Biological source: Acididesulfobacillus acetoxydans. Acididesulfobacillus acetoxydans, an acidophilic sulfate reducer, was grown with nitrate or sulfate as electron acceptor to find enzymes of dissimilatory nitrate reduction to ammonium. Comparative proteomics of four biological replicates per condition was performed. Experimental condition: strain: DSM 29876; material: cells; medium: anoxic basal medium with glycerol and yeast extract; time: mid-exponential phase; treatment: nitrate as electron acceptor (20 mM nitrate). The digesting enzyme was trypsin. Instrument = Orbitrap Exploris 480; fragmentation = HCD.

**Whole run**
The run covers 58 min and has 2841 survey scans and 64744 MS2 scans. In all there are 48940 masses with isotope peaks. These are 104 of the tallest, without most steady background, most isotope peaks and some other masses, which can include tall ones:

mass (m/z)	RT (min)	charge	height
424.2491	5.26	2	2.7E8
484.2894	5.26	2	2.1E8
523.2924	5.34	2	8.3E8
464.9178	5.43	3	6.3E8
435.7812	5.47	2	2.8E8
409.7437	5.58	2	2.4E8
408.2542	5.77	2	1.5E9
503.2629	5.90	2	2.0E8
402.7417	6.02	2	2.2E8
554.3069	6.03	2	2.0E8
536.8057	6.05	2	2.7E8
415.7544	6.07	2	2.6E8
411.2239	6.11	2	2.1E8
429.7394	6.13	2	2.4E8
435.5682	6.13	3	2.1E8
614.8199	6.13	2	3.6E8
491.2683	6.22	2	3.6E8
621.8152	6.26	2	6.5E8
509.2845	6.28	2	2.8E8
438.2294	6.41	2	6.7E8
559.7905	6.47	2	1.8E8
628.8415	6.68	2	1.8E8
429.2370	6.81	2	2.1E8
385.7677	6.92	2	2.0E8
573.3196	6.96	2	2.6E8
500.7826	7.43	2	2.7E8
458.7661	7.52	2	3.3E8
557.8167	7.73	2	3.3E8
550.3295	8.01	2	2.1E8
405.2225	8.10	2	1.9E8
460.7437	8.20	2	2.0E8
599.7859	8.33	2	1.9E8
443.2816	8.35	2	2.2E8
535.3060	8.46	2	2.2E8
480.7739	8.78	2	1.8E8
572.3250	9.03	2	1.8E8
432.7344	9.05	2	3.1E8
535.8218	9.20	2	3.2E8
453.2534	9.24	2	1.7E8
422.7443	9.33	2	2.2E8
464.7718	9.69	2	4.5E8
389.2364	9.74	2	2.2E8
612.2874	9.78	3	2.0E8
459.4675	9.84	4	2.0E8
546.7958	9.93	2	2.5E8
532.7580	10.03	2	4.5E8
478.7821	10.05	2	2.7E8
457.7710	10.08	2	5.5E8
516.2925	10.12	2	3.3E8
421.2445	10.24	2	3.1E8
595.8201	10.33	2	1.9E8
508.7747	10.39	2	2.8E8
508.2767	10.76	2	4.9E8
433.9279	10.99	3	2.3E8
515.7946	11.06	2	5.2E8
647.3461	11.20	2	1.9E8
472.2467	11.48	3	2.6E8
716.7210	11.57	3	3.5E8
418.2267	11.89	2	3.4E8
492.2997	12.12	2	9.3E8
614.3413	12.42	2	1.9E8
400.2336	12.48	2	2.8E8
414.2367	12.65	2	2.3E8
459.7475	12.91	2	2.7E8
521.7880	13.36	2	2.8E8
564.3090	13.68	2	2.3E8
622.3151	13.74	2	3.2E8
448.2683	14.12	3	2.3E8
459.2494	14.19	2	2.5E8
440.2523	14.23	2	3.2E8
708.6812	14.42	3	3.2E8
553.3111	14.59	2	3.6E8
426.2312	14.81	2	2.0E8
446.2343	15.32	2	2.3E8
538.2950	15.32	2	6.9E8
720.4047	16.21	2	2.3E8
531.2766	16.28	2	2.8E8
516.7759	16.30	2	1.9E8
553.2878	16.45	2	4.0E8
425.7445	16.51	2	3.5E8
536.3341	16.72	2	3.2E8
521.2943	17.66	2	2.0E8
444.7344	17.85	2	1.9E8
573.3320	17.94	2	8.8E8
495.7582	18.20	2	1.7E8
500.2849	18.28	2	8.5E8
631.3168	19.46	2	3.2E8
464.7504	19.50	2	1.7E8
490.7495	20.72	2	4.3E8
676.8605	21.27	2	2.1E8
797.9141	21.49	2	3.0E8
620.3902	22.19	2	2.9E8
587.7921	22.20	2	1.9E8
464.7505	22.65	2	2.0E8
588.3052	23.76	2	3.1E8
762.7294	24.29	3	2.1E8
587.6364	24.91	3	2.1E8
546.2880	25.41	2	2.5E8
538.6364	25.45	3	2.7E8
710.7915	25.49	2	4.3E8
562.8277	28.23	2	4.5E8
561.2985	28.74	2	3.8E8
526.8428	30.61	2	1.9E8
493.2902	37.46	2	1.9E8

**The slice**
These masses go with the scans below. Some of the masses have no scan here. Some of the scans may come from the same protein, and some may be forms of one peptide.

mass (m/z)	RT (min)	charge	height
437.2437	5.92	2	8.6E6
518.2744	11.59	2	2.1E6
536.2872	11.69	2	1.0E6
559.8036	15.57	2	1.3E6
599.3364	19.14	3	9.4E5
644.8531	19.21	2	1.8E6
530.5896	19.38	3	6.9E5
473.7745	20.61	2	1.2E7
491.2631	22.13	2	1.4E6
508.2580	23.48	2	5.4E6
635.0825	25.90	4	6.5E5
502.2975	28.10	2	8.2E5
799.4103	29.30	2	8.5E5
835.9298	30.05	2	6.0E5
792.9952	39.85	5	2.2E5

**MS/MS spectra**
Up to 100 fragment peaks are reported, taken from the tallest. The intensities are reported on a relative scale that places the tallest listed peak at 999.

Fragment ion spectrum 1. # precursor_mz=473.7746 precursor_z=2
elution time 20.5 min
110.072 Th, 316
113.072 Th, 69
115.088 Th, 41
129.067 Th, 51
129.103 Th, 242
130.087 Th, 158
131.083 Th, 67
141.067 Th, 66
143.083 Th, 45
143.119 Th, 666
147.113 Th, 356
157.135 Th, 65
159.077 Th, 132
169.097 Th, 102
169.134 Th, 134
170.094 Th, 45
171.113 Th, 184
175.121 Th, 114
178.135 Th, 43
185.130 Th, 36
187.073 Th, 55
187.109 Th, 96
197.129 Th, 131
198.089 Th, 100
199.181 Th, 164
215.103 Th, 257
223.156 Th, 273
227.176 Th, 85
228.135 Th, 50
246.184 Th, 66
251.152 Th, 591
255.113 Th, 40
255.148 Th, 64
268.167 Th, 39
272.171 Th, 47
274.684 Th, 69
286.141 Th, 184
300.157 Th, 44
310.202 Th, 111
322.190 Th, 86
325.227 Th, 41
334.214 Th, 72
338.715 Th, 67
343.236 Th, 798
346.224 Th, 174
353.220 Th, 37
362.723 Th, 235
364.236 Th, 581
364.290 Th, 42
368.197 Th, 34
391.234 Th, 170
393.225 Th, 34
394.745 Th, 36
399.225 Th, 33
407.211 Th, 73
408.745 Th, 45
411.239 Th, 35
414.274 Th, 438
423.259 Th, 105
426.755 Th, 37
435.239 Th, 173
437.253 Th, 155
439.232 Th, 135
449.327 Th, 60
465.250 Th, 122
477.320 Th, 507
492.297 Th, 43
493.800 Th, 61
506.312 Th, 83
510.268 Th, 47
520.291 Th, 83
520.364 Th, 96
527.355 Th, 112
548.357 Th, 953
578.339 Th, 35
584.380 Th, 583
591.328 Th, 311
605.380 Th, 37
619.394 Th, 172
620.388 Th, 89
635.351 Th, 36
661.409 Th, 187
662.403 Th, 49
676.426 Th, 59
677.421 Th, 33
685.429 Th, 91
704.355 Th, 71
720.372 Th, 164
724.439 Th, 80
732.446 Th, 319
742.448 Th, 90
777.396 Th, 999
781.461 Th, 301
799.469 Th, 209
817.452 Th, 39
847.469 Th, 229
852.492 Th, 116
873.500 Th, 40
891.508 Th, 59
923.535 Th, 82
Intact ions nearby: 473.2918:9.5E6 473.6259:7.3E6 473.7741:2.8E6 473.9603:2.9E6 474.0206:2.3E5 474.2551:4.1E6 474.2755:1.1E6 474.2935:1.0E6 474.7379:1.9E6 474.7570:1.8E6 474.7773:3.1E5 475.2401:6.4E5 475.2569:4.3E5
Peak identities: {"175.121": "y1", "272.171": "y2", "435.239": "y3", "661.409": "y5", "732.446": "y6", "847.469": "y7", "215.103": "b2", "286.141": "b3", "399.225": "b4", "255.148": "y2-NH3", "187.109": "a2"}
Leading candidate: VDALIYPR
Match confidence: good
From: Sporulation protein YabP (DEACI_0536, A0A8S0WE71)
Looks chimeric with: HLIIAAGGTGLAPVK (3+), giving y1 147.113, y2 246.184, b2 251.152, y3 343.236, b3 364.236, y4 414.274, b4 477.320, y5 527.355, b5 548.357, y6 584.380, b6 619.394, y7 685.429, y8 742.448, y9 799.469, b10 891.508

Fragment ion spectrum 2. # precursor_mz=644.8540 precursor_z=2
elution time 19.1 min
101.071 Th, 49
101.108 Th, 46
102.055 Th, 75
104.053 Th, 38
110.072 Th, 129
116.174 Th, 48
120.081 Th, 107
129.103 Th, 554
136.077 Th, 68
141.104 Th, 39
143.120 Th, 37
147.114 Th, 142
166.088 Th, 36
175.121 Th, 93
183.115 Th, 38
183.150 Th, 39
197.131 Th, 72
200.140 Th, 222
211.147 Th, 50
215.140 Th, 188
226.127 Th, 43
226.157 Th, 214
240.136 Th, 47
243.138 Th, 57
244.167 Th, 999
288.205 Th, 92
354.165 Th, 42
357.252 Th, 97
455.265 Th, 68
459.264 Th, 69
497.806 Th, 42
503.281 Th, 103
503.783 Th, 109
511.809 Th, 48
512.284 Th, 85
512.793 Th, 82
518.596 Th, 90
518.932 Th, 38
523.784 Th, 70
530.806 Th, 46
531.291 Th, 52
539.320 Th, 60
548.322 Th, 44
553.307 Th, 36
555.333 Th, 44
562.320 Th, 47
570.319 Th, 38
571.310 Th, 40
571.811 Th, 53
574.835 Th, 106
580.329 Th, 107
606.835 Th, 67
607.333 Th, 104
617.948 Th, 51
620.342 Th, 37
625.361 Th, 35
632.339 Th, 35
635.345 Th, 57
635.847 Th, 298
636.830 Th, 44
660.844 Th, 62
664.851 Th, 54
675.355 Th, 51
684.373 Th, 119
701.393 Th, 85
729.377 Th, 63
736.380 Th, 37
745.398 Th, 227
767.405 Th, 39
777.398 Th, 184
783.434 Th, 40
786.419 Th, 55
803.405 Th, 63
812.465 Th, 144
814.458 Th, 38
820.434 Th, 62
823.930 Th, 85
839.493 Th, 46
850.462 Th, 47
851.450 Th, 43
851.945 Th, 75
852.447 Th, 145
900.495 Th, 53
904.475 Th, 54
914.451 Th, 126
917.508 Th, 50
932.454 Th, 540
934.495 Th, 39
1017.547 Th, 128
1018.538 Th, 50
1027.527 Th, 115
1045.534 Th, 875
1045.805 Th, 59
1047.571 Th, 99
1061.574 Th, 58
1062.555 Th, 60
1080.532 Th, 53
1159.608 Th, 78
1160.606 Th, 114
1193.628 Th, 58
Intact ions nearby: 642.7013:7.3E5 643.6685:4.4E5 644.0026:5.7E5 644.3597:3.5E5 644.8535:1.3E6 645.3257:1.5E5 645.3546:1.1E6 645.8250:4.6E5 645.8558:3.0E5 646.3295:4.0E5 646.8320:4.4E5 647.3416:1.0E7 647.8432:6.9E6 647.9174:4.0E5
Peak identities: {"147.114": "y1", "244.167": "y2", "357.252": "y3", "917.508": "y7", "459.264": "y7^2", "523.784": "y8^2", "580.329": "y9^2", "243.138": "b2", "675.355": "b5", "803.405": "b6", "932.454": "b7", "1045.534": "b8", "129.103": "y1-H2O", "226.157": "y2-H2O", "900.495": "y7-NH3", "571.811": "y9-NH3^2", "354.165": "b3-H2O", "914.451": "b7-H2O", "1027.527": "b8-H2O", "102.055": "a1", "215.140": "a2", "1017.547": "a8", "635.847": "precursor-H2O^2", "183.150": "LP-CO internal", "211.147": "LP internal", "101.071": "Q immonium", "101.108": "K immonium", "120.081": "F immonium"}
Leading candidate: EIEFRQELPK
Match confidence: firm
From: AMP-dependent synthetase/ligase (DEACI_1854, A0A8S0WXY8)

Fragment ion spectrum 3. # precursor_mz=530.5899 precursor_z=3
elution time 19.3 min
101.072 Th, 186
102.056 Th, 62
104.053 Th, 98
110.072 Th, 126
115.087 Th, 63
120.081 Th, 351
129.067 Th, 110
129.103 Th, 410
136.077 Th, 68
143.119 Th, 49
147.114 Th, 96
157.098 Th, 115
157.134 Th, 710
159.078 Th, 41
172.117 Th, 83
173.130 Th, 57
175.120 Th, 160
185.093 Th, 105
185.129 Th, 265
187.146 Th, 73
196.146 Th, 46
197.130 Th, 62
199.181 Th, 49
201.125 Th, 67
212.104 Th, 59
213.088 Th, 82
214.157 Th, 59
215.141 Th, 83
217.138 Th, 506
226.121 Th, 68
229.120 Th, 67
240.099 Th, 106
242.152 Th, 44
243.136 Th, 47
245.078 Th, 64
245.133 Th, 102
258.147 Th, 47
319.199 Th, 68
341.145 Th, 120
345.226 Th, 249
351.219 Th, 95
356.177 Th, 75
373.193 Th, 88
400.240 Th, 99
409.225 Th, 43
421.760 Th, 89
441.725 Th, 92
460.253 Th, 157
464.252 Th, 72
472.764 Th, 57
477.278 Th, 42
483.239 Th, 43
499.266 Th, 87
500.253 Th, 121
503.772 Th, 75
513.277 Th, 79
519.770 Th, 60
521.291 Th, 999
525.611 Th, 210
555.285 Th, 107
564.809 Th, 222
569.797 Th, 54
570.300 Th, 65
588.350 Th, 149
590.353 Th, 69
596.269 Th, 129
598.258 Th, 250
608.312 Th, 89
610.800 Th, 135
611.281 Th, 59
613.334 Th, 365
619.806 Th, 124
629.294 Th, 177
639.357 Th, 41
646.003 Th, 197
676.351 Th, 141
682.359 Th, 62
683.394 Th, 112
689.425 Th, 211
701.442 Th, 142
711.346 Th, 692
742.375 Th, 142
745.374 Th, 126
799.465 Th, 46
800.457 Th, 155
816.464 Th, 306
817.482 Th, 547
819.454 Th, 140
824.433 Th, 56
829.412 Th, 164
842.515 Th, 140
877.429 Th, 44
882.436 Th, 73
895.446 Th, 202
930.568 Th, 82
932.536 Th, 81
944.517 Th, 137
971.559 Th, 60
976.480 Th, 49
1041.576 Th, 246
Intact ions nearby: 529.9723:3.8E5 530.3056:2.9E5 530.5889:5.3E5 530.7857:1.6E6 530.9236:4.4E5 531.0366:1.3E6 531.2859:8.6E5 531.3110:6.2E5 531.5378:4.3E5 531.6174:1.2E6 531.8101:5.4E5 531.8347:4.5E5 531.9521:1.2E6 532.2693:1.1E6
Peak identities: {"147.114": "y1", "500.253": "y4", "629.294": "y5", "742.375": "y6", "829.412": "y7", "976.480": "y8", "129.103": "y1-H2O", "258.147": "y2-H2O", "611.281": "y5-H2O", "240.099": "b2-NH3", "596.269": "b5-H2O", "101.072": "a1", "102.056": "E immonium", "110.072": "H immonium", "120.081": "F immonium"}
Leading candidate: QQLDEFSLESHEK
Match confidence: good
From: Acetyl-CoA acetyltransferase (DEACI_1943, A0A8S0W7Y6)
Looks chimeric with: ALLDRNPDPSPQDIKDGIR (4+), giving y1 175.120, b2 185.129, y3 345.226, y4 460.253, y5 588.350, y7 816.464, y8 944.517, y9 1041.576

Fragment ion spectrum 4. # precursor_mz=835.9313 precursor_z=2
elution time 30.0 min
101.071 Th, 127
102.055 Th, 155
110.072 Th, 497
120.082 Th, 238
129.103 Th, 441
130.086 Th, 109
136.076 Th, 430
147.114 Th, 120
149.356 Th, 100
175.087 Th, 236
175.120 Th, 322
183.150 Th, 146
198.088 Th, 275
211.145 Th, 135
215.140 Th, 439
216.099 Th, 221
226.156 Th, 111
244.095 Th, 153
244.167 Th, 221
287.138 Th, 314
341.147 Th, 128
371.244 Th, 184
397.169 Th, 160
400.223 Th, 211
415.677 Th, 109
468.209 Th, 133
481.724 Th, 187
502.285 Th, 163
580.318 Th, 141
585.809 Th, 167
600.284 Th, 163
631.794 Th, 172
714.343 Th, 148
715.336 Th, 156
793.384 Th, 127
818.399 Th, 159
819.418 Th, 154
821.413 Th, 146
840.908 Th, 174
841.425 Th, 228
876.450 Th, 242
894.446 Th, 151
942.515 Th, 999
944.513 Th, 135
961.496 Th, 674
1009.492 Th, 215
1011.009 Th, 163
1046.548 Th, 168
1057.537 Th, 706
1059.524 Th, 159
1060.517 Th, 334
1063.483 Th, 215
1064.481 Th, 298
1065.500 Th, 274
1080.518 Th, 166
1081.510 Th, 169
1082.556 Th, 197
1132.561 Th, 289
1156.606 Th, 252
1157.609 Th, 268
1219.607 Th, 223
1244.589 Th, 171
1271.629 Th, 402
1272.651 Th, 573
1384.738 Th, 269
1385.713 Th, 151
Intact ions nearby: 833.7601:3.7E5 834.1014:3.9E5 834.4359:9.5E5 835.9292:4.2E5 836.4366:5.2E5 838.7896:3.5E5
Peak identities: {"175.120": "y1", "371.244": "y3", "502.285": "y4", "942.515": "y8", "1057.537": "y9", "1156.606": "y10", "1271.629": "y11", "1384.738": "y12", "216.099": "b3", "287.138": "b4", "400.223": "b5", "198.088": "b3-H2O", "102.055": "E immonium", "1157.609": "y10 iso1"}
Leading candidate: ASGALDVDPTEIMPVR
Match confidence: firm
From: Uncharacterized protein (DEACI_2983, A0A8S0W938)

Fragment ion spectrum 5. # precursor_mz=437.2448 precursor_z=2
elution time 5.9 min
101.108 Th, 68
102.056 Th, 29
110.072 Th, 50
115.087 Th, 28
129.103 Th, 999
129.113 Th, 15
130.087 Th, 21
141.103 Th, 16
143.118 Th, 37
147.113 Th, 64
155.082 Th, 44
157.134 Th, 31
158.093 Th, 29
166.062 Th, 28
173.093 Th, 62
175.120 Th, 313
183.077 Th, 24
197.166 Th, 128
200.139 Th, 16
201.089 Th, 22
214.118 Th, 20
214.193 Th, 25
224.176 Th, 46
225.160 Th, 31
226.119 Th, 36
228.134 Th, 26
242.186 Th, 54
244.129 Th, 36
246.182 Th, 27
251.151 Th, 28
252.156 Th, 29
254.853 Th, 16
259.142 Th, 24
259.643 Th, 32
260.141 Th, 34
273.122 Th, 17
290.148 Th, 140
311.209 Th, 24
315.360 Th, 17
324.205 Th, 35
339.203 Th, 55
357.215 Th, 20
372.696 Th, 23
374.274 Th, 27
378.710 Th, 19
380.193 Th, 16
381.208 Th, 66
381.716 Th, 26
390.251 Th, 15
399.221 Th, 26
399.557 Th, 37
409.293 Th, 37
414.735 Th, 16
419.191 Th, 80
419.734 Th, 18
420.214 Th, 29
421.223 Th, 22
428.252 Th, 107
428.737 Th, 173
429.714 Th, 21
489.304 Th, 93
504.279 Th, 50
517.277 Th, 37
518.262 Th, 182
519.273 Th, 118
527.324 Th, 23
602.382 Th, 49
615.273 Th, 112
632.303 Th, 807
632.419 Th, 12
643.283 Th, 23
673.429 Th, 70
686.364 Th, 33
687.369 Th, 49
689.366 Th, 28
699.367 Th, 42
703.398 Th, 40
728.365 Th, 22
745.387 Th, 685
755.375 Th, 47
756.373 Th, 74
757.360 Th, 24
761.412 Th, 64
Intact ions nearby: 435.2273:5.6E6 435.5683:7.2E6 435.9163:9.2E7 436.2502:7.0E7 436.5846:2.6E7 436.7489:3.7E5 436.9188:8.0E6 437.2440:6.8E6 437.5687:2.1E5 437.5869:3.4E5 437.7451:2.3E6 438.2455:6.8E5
Peak identities: {"175.120": "y1", "290.148": "y2", "419.191": "y3", "518.262": "y4", "632.303": "y5", "745.387": "y6", "242.186": "b2", "699.367": "b6", "158.093": "y1-NH3", "273.122": "y2-NH3", "615.273": "y5-NH3", "728.365": "y6-NH3", "224.176": "b2-H2O", "225.160": "b2-NH3", "339.203": "b3-NH3", "101.108": "a1", "214.193": "a2", "428.737": "precursor-NH3^2", "200.139": "LN-CO internal", "214.118": "NV internal", "228.134": "LN internal", "102.056": "E immonium", "129.113": "R immonium"}
Leading candidate: KLNVEDR
Match confidence: firm
From: Stage 0 sporulation protein A homolog (DEACI_2521, A0A8S0WZ89)

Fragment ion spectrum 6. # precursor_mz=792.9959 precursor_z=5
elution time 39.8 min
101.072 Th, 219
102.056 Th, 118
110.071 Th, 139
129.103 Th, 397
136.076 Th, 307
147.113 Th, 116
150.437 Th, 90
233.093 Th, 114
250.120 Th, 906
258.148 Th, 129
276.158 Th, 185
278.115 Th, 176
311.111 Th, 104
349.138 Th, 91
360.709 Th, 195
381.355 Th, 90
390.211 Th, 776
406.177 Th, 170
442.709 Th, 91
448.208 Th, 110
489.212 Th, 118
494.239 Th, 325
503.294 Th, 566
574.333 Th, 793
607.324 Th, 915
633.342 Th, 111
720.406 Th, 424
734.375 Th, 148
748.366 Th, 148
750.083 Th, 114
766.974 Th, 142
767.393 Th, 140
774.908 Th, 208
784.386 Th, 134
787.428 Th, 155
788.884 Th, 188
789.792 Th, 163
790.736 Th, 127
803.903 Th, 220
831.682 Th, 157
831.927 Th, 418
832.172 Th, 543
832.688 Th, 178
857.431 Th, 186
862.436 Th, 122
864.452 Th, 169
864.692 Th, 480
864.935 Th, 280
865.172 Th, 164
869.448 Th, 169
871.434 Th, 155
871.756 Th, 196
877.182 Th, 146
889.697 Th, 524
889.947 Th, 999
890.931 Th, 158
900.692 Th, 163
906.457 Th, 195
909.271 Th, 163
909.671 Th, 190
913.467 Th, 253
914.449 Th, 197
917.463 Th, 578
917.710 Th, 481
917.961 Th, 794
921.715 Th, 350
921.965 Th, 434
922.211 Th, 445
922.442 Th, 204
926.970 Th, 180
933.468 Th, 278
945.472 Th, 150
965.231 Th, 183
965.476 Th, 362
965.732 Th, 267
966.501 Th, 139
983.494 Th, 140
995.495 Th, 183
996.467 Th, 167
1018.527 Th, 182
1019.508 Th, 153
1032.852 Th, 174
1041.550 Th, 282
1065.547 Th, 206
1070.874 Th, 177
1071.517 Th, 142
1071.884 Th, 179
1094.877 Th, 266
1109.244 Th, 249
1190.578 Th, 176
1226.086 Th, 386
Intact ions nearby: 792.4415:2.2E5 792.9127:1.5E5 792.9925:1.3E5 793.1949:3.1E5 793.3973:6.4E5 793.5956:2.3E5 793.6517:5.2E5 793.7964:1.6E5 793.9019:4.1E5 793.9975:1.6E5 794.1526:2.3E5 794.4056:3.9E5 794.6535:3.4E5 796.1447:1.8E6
Peak identities: none made
Leading candidate: not identified

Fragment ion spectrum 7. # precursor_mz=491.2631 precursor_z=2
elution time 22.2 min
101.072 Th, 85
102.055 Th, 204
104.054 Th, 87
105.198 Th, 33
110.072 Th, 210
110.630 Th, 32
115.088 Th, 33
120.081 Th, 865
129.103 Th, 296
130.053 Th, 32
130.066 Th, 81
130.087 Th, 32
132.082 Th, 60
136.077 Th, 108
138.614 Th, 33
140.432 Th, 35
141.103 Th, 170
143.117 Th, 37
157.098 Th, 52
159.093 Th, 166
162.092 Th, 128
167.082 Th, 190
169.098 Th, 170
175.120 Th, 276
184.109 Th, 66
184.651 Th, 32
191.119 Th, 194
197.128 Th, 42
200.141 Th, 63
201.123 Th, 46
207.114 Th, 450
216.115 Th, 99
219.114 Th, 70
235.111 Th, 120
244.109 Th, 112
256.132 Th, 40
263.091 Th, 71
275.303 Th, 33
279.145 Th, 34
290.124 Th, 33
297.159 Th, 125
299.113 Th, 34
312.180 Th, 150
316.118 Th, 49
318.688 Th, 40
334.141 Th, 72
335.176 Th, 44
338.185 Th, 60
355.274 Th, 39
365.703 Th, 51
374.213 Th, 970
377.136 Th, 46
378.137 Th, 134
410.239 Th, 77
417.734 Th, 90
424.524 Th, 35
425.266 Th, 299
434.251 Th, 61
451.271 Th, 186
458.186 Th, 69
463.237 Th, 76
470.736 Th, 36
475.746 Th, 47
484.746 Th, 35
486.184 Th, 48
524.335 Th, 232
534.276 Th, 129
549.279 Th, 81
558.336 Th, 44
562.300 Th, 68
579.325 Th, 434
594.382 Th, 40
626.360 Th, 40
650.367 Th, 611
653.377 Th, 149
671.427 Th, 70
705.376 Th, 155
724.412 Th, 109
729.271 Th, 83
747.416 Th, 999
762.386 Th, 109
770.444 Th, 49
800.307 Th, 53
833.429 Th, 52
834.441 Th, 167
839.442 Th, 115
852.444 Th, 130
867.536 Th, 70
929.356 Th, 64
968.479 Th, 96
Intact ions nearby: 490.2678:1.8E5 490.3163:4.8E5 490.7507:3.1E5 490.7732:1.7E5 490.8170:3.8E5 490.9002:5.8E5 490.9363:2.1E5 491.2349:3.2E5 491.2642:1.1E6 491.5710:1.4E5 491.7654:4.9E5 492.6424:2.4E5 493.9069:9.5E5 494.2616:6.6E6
Peak identities: {"175.120": "y1", "338.185": "y2", "451.271": "y3", "579.325": "y4", "650.367": "y5", "747.416": "y6", "374.213": "y6^2", "834.441": "y7", "417.734": "y7^2", "235.111": "b2", "434.251": "y3-NH3", "562.300": "y4-NH3", "365.703": "y6-NH3^2", "207.114": "a2", "141.103": "PA-CO internal", "169.098": "PA internal", "256.132": "SPA internal", "297.159": "PAQ internal", "101.072": "Q immonium", "120.081": "F immonium", "136.077": "Y immonium"}
Leading candidate: FSPAQLYR
Match confidence: firm
From: Glutamate synthase large subunit-like protein (DEACI_3486, A0A8S0Y4J8)
Looks chimeric with: QMGWEDAEVIHR (3+), giving y2 312.180, y3 425.266, y4 524.335, y5 653.377, y6 724.412, y7 839.442

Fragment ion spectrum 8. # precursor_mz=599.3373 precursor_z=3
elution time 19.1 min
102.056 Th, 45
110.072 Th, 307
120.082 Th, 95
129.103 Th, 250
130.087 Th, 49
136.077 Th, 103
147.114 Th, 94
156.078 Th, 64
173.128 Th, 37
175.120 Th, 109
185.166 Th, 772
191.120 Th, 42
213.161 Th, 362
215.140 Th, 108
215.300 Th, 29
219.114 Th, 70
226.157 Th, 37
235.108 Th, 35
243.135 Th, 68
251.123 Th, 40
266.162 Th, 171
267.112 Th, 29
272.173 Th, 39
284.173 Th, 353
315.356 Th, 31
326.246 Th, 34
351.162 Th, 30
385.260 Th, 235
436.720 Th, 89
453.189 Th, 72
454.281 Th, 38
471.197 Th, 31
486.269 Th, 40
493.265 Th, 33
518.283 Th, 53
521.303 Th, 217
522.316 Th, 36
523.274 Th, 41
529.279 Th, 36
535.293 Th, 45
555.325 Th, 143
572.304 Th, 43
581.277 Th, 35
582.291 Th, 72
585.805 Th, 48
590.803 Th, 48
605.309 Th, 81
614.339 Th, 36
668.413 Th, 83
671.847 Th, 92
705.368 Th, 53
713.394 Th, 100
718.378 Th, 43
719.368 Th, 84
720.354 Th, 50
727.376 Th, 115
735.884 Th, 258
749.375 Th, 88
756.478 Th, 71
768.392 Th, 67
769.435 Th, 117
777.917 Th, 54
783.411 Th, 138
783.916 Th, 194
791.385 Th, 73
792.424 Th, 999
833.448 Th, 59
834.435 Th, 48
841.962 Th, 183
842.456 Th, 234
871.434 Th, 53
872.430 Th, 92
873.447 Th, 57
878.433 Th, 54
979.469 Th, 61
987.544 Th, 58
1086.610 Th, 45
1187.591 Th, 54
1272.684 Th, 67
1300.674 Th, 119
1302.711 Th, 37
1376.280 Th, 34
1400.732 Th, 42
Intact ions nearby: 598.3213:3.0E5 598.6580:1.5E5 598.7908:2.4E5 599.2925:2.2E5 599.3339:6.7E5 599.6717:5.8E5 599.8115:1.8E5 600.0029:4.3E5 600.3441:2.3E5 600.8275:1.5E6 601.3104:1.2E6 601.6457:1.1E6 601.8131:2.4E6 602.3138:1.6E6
Peak identities: {"147.114": "y1", "284.173": "y2", "454.281": "y4", "555.325": "y5", "668.413": "y6", "614.339": "y11^2", "671.847": "y12^2", "735.884": "y13^2", "792.424": "y14^2", "841.962": "y15^2", "213.161": "b2", "326.246": "b3", "129.103": "y1-H2O", "130.087": "y1-NH3", "266.162": "y2-H2O", "727.376": "y13-NH3^2", "783.411": "y14-H2O^2", "783.916": "y14-NH3^2", "833.448": "y15-NH3^2", "185.166": "a2", "215.140": "TL internal", "110.072": "H immonium"}
Leading candidate: LVLQDRGNMTLTGIHK
Match confidence: firm
From: Sporulation protein YabP (DEACI_0536, A0A8S0WE71)

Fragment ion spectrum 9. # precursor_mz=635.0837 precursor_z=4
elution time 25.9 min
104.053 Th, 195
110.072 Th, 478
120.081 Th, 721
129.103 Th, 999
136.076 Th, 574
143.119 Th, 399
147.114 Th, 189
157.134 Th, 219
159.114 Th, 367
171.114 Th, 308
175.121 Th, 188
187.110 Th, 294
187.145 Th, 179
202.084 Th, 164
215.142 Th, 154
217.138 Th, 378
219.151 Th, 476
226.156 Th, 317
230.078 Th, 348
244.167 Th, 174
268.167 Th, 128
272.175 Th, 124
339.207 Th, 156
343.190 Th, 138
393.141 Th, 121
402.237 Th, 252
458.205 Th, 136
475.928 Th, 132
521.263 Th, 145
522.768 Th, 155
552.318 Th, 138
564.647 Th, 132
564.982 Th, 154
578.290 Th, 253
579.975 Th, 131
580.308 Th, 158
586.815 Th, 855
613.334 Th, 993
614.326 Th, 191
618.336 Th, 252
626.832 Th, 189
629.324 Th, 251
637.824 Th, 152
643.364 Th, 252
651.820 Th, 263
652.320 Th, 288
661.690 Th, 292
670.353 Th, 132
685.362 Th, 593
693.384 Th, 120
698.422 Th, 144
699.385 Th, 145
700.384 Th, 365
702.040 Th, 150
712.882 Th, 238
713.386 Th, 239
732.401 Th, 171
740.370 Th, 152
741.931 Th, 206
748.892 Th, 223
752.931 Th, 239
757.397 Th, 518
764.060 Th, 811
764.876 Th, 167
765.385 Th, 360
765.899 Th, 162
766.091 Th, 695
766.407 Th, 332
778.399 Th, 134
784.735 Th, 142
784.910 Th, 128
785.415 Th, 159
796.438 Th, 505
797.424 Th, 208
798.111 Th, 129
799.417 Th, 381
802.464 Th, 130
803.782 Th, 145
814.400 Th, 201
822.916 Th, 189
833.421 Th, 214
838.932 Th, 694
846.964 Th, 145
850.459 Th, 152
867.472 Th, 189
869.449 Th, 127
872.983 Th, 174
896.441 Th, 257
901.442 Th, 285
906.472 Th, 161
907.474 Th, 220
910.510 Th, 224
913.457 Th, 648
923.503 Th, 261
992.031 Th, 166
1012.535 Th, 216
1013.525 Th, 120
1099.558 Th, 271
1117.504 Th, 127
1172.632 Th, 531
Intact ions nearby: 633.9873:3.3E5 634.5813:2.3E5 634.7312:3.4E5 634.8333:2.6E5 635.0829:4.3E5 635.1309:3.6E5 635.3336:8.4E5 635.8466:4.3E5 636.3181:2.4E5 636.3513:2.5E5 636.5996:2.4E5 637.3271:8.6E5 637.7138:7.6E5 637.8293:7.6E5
Peak identities: {"175.121": "y1", "685.362": "y6", "343.190": "y6^2", "910.510": "y8", "618.336": "y11^2", "748.892": "y13^2", "458.205": "b4", "670.353": "b6", "833.421": "b7", "521.263": "b9^2", "578.290": "b10^2", "651.820": "b11^2", "764.876": "b13^2", "814.400": "b14^2", "796.438": "y7-NH3", "740.370": "y13-NH3^2", "110.072": "H immonium", "120.081": "F immonium", "136.076": "Y immonium", "652.320": "b11^2 iso1"}
Leading candidate: RGEDLVYHANFPEVPKPQDLGR
Match confidence: good
From: Glutamate synthase large subunit-like protein (DEACI_3486, A0A8S0Y4J8)

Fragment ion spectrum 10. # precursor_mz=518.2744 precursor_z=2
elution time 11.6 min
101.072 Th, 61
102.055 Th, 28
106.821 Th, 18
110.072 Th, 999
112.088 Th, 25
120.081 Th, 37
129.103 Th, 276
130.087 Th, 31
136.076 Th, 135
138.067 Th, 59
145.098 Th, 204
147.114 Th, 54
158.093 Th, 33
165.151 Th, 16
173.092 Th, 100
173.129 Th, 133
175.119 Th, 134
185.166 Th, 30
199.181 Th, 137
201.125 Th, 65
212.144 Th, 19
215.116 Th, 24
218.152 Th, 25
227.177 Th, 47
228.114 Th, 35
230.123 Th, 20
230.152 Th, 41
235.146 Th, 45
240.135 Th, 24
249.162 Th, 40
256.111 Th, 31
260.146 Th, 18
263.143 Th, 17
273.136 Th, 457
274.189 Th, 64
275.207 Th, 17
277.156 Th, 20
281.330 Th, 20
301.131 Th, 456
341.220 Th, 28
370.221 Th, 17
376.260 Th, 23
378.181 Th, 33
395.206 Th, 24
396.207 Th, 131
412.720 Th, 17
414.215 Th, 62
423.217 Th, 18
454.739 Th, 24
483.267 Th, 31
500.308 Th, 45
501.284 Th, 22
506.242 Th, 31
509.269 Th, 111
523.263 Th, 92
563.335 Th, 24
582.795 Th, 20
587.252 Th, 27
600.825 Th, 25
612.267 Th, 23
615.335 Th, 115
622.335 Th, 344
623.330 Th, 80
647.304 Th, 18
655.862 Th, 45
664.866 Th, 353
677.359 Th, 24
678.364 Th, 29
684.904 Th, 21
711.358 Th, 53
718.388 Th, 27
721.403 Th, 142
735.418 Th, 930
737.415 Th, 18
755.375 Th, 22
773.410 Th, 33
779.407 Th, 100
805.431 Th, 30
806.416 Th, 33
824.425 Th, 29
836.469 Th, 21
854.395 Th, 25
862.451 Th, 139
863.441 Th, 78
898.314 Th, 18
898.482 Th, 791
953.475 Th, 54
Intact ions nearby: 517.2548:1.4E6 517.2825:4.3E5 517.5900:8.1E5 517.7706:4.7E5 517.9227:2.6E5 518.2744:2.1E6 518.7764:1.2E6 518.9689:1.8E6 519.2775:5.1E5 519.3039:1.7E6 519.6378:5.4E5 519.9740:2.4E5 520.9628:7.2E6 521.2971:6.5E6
Peak identities: {"175.119": "y1", "395.206": "y3", "523.263": "y4", "622.335": "y5", "735.418": "y6", "898.482": "y7", "301.131": "b2", "414.215": "b3", "158.093": "y1-NH3", "215.116": "y2-NH3", "378.181": "y3-NH3", "506.242": "y4-NH3", "718.388": "y6-NH3", "396.207": "b3-H2O", "623.330": "b5-H2O", "273.136": "a2", "509.269": "precursor-H2O^2", "249.162": "YI-CO internal", "277.156": "YI internal", "341.220": "IVQ internal", "101.072": "Q immonium", "110.072": "H immonium", "112.088": "R-NH3 immonium", "136.076": "Y immonium"}
Leading candidate: HYIVQYGR
Match confidence: firm
From: Glutamate synthase large subunit-like protein (DEACI_3486, A0A8S0Y4J8)

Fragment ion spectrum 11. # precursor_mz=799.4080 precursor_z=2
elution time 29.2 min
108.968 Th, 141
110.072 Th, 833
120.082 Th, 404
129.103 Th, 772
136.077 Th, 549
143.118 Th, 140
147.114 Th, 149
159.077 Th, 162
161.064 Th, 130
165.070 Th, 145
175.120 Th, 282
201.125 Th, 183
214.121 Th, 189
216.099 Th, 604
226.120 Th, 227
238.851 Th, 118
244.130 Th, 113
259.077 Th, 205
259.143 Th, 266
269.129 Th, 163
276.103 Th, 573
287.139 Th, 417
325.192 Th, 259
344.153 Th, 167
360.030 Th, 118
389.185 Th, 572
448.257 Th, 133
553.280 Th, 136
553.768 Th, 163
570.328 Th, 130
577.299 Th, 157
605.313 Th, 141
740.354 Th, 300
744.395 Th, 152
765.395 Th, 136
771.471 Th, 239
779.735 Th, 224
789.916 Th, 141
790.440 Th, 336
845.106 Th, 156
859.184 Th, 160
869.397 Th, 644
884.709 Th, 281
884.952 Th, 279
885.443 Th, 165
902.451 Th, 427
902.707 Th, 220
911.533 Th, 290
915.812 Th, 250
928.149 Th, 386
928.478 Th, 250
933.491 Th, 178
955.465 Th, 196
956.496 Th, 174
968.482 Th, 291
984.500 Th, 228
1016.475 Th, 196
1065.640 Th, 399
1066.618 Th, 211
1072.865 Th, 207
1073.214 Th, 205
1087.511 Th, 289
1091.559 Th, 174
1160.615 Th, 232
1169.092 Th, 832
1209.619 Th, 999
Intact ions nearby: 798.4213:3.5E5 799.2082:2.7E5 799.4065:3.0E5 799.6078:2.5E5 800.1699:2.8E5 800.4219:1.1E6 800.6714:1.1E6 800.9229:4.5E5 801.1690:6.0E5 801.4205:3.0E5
Peak identities: {"147.114": "y1", "570.328": "y4", "984.500": "y8", "1209.619": "y10", "605.313": "y10^2", "276.103": "b2", "389.185": "b3", "129.103": "y1-H2O", "259.077": "b2-NH3", "120.082": "F immonium", "136.077": "Y immonium"}
Leading candidate: M[Oxidation]QLPQEDVALFYK
Match confidence: good
From: Uncharacterized protein (DEACI_2983, A0A8S0W938)

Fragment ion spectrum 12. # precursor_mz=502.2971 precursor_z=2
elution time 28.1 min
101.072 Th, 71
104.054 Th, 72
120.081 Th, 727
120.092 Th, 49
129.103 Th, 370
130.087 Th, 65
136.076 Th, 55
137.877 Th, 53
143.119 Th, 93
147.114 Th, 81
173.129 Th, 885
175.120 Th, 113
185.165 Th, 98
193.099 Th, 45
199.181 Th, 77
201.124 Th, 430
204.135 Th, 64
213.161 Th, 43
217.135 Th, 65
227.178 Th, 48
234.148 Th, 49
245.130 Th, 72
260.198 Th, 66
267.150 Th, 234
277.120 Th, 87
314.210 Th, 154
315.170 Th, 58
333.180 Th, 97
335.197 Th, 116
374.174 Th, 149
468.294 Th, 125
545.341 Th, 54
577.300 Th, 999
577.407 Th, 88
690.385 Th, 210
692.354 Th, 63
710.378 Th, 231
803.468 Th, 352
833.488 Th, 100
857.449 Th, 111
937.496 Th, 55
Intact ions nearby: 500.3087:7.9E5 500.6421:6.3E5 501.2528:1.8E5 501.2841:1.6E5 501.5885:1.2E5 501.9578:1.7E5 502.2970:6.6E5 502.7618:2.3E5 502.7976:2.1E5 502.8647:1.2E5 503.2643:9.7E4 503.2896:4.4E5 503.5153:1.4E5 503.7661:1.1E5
Peak identities: {"147.114": "y1", "204.135": "y2", "333.180": "y3", "577.300": "y5", "690.385": "y6", "803.468": "y7", "201.124": "b2", "314.210": "b3", "129.103": "y1-H2O", "130.087": "y1-NH3", "315.170": "y3-H2O", "173.129": "a2", "185.165": "VL-CO internal", "199.181": "LL-CO internal", "213.161": "VL internal", "217.135": "PF-CO internal", "227.178": "LL internal", "245.130": "PF internal", "277.120": "FE internal", "374.174": "PFE internal", "120.081": "F immonium"}
Leading candidate: TVLLPFEGK
Match confidence: firm
From: Uncharacterized protein (DEACI_2983, A0A8S0W938)

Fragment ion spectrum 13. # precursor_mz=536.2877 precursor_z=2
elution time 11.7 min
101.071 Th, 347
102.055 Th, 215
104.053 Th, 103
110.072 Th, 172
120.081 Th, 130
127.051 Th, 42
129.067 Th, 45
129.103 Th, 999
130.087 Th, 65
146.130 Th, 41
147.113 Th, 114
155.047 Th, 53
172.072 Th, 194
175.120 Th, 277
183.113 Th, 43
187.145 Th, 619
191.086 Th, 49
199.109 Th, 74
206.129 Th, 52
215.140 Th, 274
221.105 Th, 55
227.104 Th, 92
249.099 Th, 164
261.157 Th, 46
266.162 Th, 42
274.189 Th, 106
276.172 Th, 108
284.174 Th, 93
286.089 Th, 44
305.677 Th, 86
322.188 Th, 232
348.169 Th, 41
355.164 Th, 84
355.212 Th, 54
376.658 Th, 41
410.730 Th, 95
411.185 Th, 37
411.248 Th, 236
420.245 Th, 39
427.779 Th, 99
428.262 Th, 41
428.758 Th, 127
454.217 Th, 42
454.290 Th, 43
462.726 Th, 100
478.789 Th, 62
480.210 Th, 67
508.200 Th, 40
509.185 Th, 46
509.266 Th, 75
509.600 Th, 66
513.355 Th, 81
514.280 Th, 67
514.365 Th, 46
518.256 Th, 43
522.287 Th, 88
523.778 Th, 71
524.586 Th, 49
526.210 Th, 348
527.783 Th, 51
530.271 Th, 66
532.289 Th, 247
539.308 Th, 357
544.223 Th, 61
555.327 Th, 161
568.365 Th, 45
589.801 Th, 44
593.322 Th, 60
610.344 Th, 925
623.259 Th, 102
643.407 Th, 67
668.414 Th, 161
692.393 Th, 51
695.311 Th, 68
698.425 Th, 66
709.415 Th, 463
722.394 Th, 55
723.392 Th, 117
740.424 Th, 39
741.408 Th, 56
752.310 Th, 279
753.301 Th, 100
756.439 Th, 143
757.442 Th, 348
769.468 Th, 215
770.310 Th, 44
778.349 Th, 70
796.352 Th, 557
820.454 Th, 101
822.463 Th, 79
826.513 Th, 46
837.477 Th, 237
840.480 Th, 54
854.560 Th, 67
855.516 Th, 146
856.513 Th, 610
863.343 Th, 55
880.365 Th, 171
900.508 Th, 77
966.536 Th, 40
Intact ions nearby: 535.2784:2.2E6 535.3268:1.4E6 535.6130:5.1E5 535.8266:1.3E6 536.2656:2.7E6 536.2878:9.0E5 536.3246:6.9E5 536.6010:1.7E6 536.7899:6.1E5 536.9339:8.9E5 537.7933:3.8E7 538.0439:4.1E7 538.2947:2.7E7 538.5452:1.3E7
Relative to scan 8, this peptide measures about 724.43 Da lighter. Shared peaks include that scan's y1, y2, y4, y5 and y6.
Peak identities: {"147.113": "y1", "284.174": "y2", "454.290": "y4", "555.327": "y5", "668.414": "y6", "769.468": "y7", "900.508": "y8", "172.072": "b2", "129.103": "y1-H2O", "130.087": "y1-NH3", "266.162": "y2-H2O", "155.047": "b2-NH3", "286.089": "b3-NH3", "527.783": "precursor-NH3^2", "104.053": "M immonium", "110.072": "H immonium"}
Leading candidate: GNMTLTGIHK
Match confidence: good
From: Sporulation protein YabP (DEACI_0536, A0A8S0WE71)

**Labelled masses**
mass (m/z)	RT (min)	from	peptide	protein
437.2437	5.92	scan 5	KLNVEDR	Stage 0 sporulation protein A homolog (A0A8S0WZ89)
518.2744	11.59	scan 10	HYIVQYGR	Glutamate synthase large subunit-like protein (A0A8S0Y4J8)
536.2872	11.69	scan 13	GNMTLTGIHK	Sporulation protein YabP (A0A8S0WE71)
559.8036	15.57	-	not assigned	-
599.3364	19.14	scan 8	LVLQDRGNMTLTGIHK	Sporulation protein YabP (A0A8S0WE71)
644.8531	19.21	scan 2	EIEFRQELPK	AMP-dependent synthetase/ligase (A0A8S0WXY8)
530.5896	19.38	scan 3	QQLDEFSLESHEK	Acetyl-CoA acetyltransferase (A0A8S0W7Y6)
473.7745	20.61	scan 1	VDALIYPR	Sporulation protein YabP (A0A8S0WE71)
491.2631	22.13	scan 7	FSPAQLYR	Glutamate synthase large subunit-like protein (A0A8S0Y4J8)
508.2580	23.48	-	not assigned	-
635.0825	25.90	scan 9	RGEDLVYHANFPEVPKPQDLGR	Glutamate synthase large subunit-like protein (A0A8S0Y4J8)
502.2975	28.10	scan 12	TVLLPFEGK	Uncharacterized protein (A0A8S0W938)
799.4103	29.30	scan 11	M[Oxidation]QLPQEDVALFYK	Uncharacterized protein (A0A8S0W938)
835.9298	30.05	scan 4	ASGALDVDPTEIMPVR	Uncharacterized protein (A0A8S0W938)
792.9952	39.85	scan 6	not assigned	-

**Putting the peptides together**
- Scans 1, 8 and 13: 3 peptides of Sporulation protein YabP (DEACI_0536, A0A8S0WE71). These scans cover residues 20-35 and 78-85 of its 101 residues.
- Scans 4, 11 and 12: 3 peptides of Uncharacterized protein (DEACI_2983, A0A8S0W938). These scans cover residues 1-13, 35-50 and 133-141 of its 180 residues.
- Scans 7, 9 and 10: 3 peptides of Glutamate synthase large subunit-like protein (DEACI_3486, A0A8S0Y4J8). These scans cover residues 99-106, 182-189 and 238-259 of its 466 residues.